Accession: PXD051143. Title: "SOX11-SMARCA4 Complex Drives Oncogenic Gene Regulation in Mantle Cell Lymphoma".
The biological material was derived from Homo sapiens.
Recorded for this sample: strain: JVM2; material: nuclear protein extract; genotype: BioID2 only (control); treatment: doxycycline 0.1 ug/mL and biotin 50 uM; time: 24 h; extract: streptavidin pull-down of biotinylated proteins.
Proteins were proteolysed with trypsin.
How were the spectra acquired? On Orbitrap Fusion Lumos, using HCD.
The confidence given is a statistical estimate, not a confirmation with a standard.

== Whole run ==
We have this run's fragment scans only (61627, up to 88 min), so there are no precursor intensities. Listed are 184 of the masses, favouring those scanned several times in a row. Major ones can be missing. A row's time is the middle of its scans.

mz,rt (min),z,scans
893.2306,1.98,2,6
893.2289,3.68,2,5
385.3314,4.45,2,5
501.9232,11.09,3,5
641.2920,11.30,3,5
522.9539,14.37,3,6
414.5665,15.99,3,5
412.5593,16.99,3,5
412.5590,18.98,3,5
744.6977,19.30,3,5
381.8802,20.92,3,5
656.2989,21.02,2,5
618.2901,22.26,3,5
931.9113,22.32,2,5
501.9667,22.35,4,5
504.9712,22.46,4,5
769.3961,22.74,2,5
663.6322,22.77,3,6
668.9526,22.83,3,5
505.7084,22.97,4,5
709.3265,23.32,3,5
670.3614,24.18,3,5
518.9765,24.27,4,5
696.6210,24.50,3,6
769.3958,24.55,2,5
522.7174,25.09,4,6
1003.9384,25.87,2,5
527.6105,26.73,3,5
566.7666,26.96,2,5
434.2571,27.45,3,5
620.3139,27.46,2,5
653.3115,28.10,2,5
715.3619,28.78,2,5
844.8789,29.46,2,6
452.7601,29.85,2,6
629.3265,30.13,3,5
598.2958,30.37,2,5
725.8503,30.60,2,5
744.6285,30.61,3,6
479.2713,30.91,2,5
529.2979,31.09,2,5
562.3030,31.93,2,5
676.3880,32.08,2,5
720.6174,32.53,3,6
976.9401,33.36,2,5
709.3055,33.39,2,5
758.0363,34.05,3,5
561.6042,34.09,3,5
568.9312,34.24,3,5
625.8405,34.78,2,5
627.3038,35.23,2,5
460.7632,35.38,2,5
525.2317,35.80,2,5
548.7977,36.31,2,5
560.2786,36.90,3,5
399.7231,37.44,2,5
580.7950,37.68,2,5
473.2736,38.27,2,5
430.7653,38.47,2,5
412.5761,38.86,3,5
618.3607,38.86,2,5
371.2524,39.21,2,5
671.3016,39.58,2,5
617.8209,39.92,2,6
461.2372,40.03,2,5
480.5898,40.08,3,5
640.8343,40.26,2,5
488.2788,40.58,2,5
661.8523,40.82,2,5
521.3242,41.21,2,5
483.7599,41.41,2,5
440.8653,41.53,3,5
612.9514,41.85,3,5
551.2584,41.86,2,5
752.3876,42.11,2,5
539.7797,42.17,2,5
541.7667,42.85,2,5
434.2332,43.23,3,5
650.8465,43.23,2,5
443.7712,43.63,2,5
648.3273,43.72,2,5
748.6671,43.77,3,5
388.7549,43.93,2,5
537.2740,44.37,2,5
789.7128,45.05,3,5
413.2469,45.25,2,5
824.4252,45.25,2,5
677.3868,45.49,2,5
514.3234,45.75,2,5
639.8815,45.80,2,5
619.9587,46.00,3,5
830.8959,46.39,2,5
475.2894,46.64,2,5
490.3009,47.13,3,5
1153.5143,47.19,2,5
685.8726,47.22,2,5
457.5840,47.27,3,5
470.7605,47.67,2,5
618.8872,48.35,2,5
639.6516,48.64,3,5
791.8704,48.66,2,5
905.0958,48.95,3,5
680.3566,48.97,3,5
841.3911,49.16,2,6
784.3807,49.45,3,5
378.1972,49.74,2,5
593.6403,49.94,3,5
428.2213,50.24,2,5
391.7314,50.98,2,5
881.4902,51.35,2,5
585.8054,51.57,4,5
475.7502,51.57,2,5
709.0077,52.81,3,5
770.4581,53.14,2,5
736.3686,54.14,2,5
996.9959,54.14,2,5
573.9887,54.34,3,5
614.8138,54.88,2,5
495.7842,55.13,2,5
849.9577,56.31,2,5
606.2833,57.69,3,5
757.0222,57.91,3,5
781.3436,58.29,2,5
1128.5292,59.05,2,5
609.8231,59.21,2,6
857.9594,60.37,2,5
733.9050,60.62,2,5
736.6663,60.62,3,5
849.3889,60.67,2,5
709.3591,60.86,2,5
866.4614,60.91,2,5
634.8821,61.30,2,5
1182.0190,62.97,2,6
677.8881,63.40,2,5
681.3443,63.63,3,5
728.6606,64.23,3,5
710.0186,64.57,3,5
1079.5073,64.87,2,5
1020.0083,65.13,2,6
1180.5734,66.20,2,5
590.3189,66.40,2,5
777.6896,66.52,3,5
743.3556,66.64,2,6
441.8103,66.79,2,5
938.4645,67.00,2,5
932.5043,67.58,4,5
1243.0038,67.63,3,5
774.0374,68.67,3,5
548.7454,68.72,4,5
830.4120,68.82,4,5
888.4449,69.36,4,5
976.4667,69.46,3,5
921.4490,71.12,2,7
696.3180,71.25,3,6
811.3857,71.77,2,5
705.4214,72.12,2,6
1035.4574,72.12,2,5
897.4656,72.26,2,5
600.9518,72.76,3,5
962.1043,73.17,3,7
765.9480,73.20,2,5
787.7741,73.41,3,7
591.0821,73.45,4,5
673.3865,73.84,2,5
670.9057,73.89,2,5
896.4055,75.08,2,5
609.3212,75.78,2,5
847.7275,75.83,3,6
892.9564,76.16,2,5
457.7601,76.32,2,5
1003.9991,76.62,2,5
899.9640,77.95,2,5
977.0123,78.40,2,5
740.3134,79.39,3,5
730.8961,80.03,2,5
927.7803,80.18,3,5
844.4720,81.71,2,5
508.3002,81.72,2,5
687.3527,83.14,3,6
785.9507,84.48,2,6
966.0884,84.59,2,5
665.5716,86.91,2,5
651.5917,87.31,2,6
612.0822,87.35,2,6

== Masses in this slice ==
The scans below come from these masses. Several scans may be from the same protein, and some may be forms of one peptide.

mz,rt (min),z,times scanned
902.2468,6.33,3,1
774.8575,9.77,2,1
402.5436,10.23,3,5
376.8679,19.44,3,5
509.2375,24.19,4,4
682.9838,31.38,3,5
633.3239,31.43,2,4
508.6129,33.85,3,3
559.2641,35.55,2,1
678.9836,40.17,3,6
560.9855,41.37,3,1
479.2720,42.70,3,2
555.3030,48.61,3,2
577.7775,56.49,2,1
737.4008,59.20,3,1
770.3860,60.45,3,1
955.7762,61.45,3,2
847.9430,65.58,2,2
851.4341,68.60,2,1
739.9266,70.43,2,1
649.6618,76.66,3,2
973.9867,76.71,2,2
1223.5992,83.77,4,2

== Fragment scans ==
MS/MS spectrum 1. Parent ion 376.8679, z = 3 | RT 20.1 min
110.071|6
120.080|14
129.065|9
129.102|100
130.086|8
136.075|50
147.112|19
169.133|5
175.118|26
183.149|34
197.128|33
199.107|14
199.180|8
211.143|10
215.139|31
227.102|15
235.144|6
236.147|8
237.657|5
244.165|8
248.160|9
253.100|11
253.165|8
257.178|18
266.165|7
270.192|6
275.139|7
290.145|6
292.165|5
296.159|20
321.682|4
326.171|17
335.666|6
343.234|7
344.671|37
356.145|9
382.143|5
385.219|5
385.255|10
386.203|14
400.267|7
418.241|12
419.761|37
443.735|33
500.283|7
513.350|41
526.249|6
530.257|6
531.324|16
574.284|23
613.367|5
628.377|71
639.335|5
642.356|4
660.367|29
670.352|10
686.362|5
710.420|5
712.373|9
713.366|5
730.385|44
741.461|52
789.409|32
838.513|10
Suggested sequence: ELPDTVGELR (very likely, 90%)
From: E3 ubiquitin-protein ligase LRSAM1 (LRSAM1, Q6UWE0)
Fragment assignments: y8²⁺ (443.735), y7 (789.409), a2 (215.139), y1 (175.118), y8³⁺ (296.159), y7-H2O²⁺ (386.203), y9²⁺ (500.283), y2-H2O (270.192)
Likely also present: YKPLDLRPK (3+, m/z 377.23): y1 (147.112), y2 (244.165), b2 (292.165), y3 (400.267), y4 (513.350), y5 (628.377), y6 (741.461), y7 (838.513)

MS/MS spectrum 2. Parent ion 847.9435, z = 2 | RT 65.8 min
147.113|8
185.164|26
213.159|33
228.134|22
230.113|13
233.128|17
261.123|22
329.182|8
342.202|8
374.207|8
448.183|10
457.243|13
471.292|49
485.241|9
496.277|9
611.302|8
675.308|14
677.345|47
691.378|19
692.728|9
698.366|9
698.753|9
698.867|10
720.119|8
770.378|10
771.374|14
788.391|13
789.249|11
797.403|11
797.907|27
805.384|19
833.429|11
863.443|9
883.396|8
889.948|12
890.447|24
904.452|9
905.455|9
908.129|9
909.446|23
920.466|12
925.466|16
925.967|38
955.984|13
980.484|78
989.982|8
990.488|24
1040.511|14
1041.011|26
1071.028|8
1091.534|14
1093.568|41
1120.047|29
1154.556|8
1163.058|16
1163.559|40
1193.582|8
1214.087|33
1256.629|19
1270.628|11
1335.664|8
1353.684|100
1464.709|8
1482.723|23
Suggested sequence: IVEPYIAW[+31.9898]GYPNLK (very likely, 90%)
From: Large ribosomal subunit protein uL30 (RPL7, P18124)
Fragment assignments: y11 (1353.684), y8 (980.484), y4 (471.292), y11²⁺ (677.345), y9 (1093.568), b2 (213.159), a2 (185.164), y12 (1482.723), y7 (909.446), PY internal (261.123), NL internal (228.134), y6 (691.378), y10 (1256.629), PY-CO internal (233.128), y12-H2O (1464.709), b3 (342.202), y1 (147.113), PYI internal (374.207)

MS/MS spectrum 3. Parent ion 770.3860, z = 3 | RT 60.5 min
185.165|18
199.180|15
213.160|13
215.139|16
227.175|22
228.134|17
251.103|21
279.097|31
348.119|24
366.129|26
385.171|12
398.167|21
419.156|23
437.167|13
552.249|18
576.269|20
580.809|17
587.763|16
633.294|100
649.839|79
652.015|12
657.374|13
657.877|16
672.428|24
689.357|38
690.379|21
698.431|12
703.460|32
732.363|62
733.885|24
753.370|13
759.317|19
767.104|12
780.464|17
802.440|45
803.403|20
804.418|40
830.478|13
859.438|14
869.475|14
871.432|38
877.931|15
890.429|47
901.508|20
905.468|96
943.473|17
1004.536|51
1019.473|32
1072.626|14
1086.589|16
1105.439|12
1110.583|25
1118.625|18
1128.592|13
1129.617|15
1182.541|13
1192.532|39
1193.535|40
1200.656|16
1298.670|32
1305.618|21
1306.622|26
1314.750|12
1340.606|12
Suggested sequence: KDDASESTSLSALVTNSDLSLR (toss-up, 60%) or another sequence or form (toss-up, 40%)
From: FGFR1 oncogene partner 2 (FGFR1OP2, Q9NVK5), if the peptide is right
Fragment assignments: y8 (905.468), y9 (1004.536), y7 (804.418), b12 13C (1193.535), b12 (1192.532), b13 13C (1306.622), y6 (690.379), b13 (1305.618), b11-H2O²⁺ (552.249), b12-H2O²⁺ (587.763), b15²⁺ (753.370)

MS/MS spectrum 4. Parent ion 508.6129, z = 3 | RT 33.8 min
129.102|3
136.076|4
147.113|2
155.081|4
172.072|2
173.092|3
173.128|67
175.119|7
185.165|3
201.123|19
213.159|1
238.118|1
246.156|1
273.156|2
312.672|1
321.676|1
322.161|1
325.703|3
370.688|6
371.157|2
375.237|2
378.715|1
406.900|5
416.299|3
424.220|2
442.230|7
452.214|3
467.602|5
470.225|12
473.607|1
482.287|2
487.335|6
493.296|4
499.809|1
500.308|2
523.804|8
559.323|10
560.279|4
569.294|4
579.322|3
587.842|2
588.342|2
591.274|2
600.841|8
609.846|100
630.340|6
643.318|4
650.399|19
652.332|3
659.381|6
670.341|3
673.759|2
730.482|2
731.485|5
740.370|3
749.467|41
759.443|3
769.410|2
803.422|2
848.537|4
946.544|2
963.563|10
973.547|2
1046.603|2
Suggested sequence: no peptide assigned

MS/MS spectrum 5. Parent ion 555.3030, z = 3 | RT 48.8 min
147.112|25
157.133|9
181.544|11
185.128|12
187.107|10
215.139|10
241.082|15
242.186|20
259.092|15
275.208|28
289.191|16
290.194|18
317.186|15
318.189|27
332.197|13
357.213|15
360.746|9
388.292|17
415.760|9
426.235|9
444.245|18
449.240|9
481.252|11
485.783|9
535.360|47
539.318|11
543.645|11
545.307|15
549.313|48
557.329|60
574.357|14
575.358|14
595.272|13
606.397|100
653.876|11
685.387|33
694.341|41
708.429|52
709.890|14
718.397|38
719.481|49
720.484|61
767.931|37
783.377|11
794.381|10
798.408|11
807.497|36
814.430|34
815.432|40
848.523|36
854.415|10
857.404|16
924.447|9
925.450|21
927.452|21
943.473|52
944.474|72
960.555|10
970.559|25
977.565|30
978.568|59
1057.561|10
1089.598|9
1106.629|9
Suggested sequence: KESYSVYVYK[+58.0055]VLK (toss-up, 40%) or another sequence or form (toss-up, 60%)
From: Histone H2B type 1-D (H2BC5, P58876) (or a close relative), if the peptide is right
Fragment assignments: y5 (708.429), b6 (694.341), y6 (807.497), y1 (147.112), y7 (970.559), y2-H2O (242.186), b7 (857.404), a3 (317.186), b5 (595.272), y7²⁺ (485.783)

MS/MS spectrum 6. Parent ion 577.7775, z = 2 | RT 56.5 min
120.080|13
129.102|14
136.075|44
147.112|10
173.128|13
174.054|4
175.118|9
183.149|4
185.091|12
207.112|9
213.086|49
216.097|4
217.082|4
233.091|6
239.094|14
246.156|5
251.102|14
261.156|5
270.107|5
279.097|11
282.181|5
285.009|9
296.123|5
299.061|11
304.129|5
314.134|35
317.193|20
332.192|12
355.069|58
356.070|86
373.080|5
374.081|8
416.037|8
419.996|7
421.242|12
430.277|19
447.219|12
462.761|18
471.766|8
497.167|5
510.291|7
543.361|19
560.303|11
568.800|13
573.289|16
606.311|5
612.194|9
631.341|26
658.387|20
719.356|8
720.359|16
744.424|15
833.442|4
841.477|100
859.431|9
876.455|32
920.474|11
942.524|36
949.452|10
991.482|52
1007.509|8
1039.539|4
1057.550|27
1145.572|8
Suggested sequence: YDW[+31.9898]DLLAAR (very likely, 90%)
From: 116 kDa U5 small nuclear ribonucleoprotein component (EFTUD2, Q15029)
Fragment assignments: y8 (991.482), imm Y (136.075), y7 (876.455), y6 (658.387), y3 (317.193), y5 (543.361), y4 (430.277), a2 (251.102), b2 (279.097), b4 (612.194), y1 (175.118), y7-NH3 (859.431), y2 (246.156), b3 (497.167)

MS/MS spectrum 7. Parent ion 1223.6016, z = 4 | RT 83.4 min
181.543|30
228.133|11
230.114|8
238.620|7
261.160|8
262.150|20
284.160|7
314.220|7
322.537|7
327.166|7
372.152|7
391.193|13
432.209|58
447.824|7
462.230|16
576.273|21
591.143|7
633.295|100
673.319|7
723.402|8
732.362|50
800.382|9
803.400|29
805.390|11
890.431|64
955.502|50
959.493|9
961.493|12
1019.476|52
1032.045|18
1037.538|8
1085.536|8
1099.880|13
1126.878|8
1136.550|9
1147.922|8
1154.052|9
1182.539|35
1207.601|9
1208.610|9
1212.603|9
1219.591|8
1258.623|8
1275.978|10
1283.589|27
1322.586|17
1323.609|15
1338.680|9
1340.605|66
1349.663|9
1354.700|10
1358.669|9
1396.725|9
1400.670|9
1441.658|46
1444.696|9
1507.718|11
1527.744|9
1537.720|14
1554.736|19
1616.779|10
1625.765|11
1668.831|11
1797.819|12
Suggested sequence: unidentified

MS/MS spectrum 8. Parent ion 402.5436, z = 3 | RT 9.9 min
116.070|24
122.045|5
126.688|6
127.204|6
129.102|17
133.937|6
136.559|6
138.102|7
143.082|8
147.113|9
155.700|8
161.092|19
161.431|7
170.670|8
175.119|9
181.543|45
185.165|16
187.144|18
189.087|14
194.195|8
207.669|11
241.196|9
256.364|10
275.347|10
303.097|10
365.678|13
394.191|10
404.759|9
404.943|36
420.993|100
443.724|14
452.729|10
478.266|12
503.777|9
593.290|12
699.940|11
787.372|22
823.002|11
Suggested sequence: not identified

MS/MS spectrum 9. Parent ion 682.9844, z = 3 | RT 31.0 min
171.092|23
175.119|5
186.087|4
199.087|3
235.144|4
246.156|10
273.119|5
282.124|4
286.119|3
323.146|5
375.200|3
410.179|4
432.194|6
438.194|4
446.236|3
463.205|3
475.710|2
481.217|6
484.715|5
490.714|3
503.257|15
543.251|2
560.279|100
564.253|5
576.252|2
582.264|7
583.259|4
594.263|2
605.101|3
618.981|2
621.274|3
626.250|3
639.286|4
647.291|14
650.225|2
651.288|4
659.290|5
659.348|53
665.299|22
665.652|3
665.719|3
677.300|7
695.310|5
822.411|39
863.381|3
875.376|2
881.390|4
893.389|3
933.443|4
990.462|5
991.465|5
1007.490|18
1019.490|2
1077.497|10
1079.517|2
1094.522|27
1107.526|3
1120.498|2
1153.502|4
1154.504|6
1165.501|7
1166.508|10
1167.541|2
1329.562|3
Suggested sequence: LFFMEGWGEGAHFDLYK (long shot, 30%) or another sequence or form (likely, 70%)
From: Protein O-linked-mannose beta-1,4-N-acetylglucosaminyltransferase 2 (POMGNT2, Q8NAT1), if the peptide is right
Fragment assignments: y6 (822.411), p-NH3³⁺ (677.300), b10 (1154.504), y8-NH3 (933.443), b7-H2O (893.389), y9 (1079.517)

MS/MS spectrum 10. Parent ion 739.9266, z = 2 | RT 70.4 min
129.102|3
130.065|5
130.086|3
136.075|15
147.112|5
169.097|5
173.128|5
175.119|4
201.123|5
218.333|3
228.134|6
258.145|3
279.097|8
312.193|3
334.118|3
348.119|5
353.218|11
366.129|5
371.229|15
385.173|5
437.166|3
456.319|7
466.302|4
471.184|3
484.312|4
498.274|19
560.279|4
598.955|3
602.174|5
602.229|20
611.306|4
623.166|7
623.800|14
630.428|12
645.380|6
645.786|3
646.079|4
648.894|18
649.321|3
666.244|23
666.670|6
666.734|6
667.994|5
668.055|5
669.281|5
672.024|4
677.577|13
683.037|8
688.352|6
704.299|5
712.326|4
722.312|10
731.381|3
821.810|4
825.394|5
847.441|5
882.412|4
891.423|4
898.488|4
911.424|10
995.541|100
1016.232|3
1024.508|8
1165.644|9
Suggested sequence: SILGLPPLPEDSIK (near certain, 99%)
From: Striatin-interacting protein 1 (STRIP1, Q5VSL9)
Fragment assignments: y9 (995.541), y9²⁺ (498.274), b4 (371.229), b4-H2O (353.218), y11 (1165.644), a5 (456.319), y6 (688.352), y1 (147.112), b2 (201.123), a2 (173.128), y8 (898.488), b5-H2O (466.302), b5 (484.312), PPLPED internal (649.321), y1-H2O (129.102), y1-NH3 (130.086)

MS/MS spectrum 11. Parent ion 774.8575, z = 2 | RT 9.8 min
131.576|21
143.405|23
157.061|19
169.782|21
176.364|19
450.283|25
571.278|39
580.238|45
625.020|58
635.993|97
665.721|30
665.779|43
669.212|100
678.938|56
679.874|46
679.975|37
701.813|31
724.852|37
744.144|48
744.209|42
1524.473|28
Suggested sequence: unidentified

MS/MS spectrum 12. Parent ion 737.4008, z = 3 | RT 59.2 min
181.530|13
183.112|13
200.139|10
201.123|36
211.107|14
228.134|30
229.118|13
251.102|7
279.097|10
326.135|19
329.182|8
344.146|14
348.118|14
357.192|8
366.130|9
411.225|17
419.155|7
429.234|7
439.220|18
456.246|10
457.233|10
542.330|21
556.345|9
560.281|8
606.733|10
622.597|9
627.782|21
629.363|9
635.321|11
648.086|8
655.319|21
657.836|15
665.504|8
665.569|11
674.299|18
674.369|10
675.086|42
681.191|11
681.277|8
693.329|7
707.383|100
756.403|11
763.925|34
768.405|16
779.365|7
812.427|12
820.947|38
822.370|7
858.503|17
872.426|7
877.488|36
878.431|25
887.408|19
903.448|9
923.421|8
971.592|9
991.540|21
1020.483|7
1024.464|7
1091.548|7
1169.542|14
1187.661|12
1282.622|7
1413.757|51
Suggested sequence: EVDILNLPESELSTKPGLQK (near certain, 99%)
From: AT-rich interactive domain-containing protein 4A (ARID4A, P29374)
Fragment assignments: y13²⁺ (707.383), y13 (1413.757), y15²⁺ (820.947), a2 (201.123), y16²⁺ (877.488), y14²⁺ (763.925), LN internal (228.134), y5 (542.330), y18²⁺ (991.540), b3-H2O (326.135), b4-H2O (439.220), y8 (858.503), b3 (344.146), b2-H2O (211.107), b2 (229.118), y11 (1187.661), y15-NH3²⁺ (812.427), LN-CO internal (200.139), DILN internal (456.246), b4 (457.233), y9 (971.592), a4 (429.234)

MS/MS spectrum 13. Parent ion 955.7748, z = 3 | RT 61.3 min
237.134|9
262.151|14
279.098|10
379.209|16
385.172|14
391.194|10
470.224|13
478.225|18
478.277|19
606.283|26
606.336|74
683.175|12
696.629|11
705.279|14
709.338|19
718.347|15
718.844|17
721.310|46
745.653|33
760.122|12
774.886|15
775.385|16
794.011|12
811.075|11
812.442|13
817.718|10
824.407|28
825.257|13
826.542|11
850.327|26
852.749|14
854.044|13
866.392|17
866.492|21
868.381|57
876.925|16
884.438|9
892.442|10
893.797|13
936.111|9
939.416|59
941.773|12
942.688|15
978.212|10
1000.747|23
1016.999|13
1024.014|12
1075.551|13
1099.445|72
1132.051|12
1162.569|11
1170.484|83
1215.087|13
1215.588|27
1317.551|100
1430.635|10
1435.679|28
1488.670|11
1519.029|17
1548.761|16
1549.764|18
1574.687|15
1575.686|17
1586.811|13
Suggested sequence: VHAAVQPGSLDSESGIFAC[+57.0215]AFDQSESR (near certain, 99%)
From: Pleiotropic regulator 1 (PLRG1, O43660)
Fragment assignments: y11 (1317.551), y10 (1170.484), b6 (606.336), y9 (1099.445), y8 (939.416), y7 (868.381), y6 (721.310), b15 (1435.679), y5 (606.283), b15-H2O²⁺ (709.338), b5 (478.277), b16 13C (1549.764), y4 (478.225), b15²⁺ 13C (718.844), y14 13C (1575.686), b16 (1548.761), b16²⁺ 13C (775.385), b4 (379.209), b15²⁺ (718.347), b16²⁺ (774.886), y14 (1574.687), y2 (262.151), PGSLD internal (470.224), b11 (1075.551), y3 (391.194), y12 (1430.635), b2 (237.134)

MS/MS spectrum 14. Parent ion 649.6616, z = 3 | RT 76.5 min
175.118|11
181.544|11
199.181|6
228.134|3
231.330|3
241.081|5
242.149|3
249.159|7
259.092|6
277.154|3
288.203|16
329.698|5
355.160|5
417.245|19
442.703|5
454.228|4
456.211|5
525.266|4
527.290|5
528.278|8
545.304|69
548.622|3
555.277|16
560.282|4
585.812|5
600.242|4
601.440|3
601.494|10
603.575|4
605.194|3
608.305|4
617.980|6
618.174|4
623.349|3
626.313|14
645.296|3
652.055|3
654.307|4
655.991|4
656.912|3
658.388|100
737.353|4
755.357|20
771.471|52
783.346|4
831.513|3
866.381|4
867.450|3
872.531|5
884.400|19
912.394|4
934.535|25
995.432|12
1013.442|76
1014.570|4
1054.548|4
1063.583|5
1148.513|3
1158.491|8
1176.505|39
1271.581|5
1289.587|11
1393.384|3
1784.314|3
Suggested sequence: TPEQVAEEEYLLQELR (near certain, 98%)
From: DNA methyltransferase 1-associated protein 1 (DMAP1, Q9NPF5)
Fragment assignments: y5 (658.388), b9 (1013.442), y4 (545.304), y6 (771.471), b10 (1176.505), y7 (934.535), b7 (755.357), b8 (884.400), y3 (417.245), y2 (288.203), b5 (555.277), b6 (626.313), b9-H2O (995.432), y1 (175.118), b11 (1289.587), b10-H2O (1158.491), y4-NH3 (528.278), YL-CO internal (249.159), EE internal (259.092), PEQ internal (355.160), y4-H2O (527.290), EE-H2O internal (241.081), b11-H2O (1271.581), y5²⁺ (329.698), b4 (456.211), y8 (1063.583), b6-H2O (608.305), PEQV internal (454.228), PEQVA internal (525.266), PEQVAE internal (654.307), b8-H2O (866.381), b7-H2O (737.353), QV internal (228.134), a10 (1148.513), YL internal (277.154), LQ internal (242.149)

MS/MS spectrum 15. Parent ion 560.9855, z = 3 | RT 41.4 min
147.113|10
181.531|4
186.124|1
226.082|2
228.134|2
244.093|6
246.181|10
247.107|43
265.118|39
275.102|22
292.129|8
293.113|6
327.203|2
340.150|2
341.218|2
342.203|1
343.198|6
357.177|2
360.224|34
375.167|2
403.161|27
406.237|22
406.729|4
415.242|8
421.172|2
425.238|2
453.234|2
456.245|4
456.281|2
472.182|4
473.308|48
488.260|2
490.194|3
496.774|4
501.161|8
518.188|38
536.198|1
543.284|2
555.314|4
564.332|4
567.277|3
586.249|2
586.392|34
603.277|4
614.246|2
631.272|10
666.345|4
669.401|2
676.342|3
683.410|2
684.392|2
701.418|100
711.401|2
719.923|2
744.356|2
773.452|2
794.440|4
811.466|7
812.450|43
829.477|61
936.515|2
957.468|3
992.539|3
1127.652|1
Suggested sequence: unidentified

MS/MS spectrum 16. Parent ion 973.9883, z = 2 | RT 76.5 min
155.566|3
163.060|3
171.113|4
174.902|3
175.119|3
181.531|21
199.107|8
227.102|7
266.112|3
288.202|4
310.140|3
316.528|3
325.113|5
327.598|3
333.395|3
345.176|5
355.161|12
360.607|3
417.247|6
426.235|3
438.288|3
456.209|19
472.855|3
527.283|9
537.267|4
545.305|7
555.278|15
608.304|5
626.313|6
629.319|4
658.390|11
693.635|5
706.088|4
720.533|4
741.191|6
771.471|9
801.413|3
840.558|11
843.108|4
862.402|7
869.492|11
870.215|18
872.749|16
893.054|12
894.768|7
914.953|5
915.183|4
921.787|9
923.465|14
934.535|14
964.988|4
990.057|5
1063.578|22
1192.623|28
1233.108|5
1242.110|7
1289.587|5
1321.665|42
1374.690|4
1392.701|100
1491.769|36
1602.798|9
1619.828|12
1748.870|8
The same neutral mass as scan 14, at another charge and at about the same time. The peaks in common include that scan's y1, y2, y3, y4, y5, y6, y7 and y8.
Suggested sequence: TPEQVAEEEYLLQELR (near certain, 99%)
From: DNA methyltransferase 1-associated protein 1 (DMAP1, Q9NPF5)
Fragment assignments: y11 (1392.701), y10 (1321.665), y12 (1491.769), y9 (1192.623), y8 (1063.578), b4 (456.209), b5 (555.278), y7 (934.535), y15²⁺ (923.465), PEQ internal (355.161), y13 (1619.828), y5 (658.390), a5 (527.283), y6 (771.471), y13-NH3 (1602.798), y14 (1748.870), b2 (199.107), PE internal (227.102), y4 (545.305), y3 (417.247), b6 (626.313), y15-NH3²⁺ (914.953), b11 (1289.587), b6-H2O (608.304), a2 (171.113), y2 (288.202), y11-H2O (1374.690), b5-H2O (537.267), p-H2O²⁺ (964.988), y13-H2O²⁺ (801.413), y1 (175.119), b3-H2O (310.140)

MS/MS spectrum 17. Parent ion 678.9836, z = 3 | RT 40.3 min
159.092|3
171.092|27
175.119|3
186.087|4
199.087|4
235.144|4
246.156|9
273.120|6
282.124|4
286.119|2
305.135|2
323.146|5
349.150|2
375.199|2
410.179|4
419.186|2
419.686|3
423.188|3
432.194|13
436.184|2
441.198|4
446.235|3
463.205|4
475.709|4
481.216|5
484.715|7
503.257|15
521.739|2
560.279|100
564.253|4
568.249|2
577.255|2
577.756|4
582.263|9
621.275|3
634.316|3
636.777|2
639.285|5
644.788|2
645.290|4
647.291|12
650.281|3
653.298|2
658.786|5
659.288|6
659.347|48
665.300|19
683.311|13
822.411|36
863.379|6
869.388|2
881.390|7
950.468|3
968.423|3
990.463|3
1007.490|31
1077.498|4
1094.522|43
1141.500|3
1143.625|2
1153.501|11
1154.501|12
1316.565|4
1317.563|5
Suggested sequence: not identified

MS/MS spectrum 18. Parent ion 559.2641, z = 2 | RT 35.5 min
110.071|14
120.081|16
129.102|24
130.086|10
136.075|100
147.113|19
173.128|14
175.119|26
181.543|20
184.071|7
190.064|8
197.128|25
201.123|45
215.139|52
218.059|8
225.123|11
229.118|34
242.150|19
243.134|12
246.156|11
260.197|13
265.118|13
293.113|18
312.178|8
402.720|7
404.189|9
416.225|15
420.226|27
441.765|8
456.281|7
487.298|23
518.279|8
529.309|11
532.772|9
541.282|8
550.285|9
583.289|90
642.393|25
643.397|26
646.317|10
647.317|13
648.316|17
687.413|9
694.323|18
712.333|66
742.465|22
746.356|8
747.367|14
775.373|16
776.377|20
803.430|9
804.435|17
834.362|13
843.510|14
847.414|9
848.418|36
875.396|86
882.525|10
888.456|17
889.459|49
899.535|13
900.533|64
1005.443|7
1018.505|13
Suggested sequence: ELYEYC[+57.0215]IK (near certain, 99%)
From: Protein BUD31 homolog (BUD31, P41223)
Fragment assignments: imm Y (136.075), y4 (583.289), y6 (875.396), y5 (712.333), a2 (215.139), y3 (420.226), y1-H2O (129.102), y1 (147.113), y5-H2O (694.323), y2 (260.197), b2 (243.134), b2-H2O (225.123), y1-NH3 (130.086)

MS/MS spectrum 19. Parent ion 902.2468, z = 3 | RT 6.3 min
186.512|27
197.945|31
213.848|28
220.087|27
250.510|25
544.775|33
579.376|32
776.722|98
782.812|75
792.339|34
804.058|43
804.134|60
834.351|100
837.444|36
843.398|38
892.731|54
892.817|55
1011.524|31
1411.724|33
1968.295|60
Suggested sequence: unidentified

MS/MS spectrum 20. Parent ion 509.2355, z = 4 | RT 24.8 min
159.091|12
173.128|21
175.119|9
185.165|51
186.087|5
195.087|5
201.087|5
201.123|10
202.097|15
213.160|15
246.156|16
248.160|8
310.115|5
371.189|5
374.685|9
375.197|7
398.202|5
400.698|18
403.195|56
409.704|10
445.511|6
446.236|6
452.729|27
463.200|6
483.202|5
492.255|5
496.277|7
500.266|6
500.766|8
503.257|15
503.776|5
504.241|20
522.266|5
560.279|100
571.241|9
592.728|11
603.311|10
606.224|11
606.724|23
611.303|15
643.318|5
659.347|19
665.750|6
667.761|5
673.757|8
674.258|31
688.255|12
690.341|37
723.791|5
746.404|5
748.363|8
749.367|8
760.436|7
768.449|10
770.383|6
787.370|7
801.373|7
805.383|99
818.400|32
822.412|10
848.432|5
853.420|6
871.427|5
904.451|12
Suggested sequence: no confident match

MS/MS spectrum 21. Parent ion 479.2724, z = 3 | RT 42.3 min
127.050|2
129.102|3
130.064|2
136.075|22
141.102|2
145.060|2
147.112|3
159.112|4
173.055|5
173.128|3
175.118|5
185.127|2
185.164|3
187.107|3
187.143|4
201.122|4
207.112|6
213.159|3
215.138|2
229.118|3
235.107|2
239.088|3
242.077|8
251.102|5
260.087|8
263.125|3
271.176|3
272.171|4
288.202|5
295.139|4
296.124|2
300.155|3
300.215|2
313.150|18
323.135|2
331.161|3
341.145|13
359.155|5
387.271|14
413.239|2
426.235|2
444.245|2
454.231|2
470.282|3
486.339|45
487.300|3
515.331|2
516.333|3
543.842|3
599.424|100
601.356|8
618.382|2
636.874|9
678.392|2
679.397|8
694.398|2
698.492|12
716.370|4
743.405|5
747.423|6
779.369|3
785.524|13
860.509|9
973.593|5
Suggested sequence: YADLLLEKETLK (near certain, 99%)
From: Cell division cycle 5-like protein (CDC5L, Q99459)
Fragment assignments: imm Y (136.075), y11²⁺ (636.874), y7 (860.509), y10²⁺ (601.356), y6 (747.423), a2 (207.112), y8 (973.593), y1-H2O (129.102), y9²⁺ (543.842), y1 (147.112), y8²⁺ (487.300), b2 (235.107), y5 (618.382)
Likely also present: GDSVIVVLR (2+, m/z 479.29): b2 (173.055), y1 (175.118), b3 (260.087), y2 (288.202), b4 (359.155), y3 (387.271), y4 (486.339), y5 (599.424), y6 (698.492), y7 (785.524)

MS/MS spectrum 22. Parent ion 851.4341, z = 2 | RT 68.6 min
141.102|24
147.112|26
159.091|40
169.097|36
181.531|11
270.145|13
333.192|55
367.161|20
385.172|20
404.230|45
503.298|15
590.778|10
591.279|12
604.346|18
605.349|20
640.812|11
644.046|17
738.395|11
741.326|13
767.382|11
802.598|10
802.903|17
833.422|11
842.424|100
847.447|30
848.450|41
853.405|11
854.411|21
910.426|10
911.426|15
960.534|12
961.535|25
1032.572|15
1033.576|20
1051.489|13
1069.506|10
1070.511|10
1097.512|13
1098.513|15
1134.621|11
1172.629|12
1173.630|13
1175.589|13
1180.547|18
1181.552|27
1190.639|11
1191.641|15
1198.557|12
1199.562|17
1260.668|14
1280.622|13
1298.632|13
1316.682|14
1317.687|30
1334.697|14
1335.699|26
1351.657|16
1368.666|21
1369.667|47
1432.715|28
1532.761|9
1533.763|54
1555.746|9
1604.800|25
Suggested sequence: not identified

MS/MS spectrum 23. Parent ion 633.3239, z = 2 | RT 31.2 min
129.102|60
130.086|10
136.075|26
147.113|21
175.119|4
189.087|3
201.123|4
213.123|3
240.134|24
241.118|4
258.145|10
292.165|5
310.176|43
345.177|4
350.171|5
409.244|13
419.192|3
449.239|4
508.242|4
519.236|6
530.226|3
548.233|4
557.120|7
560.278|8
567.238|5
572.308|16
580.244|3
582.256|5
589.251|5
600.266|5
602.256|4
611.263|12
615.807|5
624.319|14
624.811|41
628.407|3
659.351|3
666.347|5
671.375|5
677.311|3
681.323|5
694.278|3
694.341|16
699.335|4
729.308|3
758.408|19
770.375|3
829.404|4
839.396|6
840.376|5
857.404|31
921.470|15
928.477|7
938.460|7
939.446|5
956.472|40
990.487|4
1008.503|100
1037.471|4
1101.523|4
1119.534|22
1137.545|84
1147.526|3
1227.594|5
Suggested sequence: KESYSVYVYK (near certain, 99%)
From: Histone H2B type 1-D (H2BC5, P58876) (or a close relative)
Fragment assignments: y8 (1008.503), y9 (1137.545), y1-H2O (129.102), y2 (310.176), p-NH3²⁺ (624.811), b8 (956.472), b7 (857.404), imm Y (136.075), b2-H2O (240.134), b9 (1119.534), y1 (147.113), y6 (758.408), y4 (572.308), b6 (694.341), y7 (921.470), p-H2O²⁺ (624.319), y3 (409.244), y1-NH3 (130.086), b2 (258.145), a8 (928.477), b8-H2O (938.460), b7-H2O (839.396), b8-NH3 (939.446), YSV internal (350.171), y2-H2O (292.165), y5 (671.375), b7-NH3 (840.376), a6 (666.347), b2-NH3 (241.118), b4 (508.242), a7 (829.404), SVYV internal (449.239), y8-H2O (990.487), b9-H2O (1101.523), b3 (345.177), b6-NH3 (677.311)

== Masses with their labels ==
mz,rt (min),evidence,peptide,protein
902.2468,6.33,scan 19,unlabelled,-
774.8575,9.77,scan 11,unlabelled,-
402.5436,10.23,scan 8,unlabelled,-
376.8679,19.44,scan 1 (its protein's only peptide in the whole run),ELPDTVGELR,LRSAM1 (rests on one peptide)
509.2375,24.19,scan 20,unlabelled,-
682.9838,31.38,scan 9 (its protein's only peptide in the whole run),LFFMEGWGEGAHFDLYK (only a guess),"POMGNT2, if the peptide is right (rests on one peptide)"
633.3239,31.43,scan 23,KESYSVYVYK,H2BC5 (or a close relative)
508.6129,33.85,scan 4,unlabelled,-
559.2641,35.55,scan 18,ELYEYC[+57.0215]IK,BUD31
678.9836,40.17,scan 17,unlabelled,-
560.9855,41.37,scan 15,unlabelled,-
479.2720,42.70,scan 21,YADLLLEKETLK,CDC5L
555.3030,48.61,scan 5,KESYSVYVYK[+58.0055]VLK (only a guess),"H2BC5 (or a close relative), if the peptide is right"
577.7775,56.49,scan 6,YDW[+31.9898]DLLAAR,EFTUD2
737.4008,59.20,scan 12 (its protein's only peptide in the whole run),EVDILNLPESELSTKPGLQK,ARID4A (rests on one peptide)
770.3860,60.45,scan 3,KDDASESTSLSALVTNSDLSLR (uncertain),"FGFR1OP2, if the peptide is right"
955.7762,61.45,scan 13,VHAAVQPGSLDSESGIFAC[+57.0215]AFDQSESR,PLRG1
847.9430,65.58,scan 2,IVEPYIAW[+31.9898]GYPNLK,RPL7
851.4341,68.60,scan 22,unlabelled,-
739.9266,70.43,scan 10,SILGLPPLPEDSIK,STRIP1
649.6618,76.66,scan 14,TPEQVAEEEYLLQELR,DMAP1
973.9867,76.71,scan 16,TPEQVAEEEYLLQELR,DMAP1
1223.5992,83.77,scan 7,unlabelled,-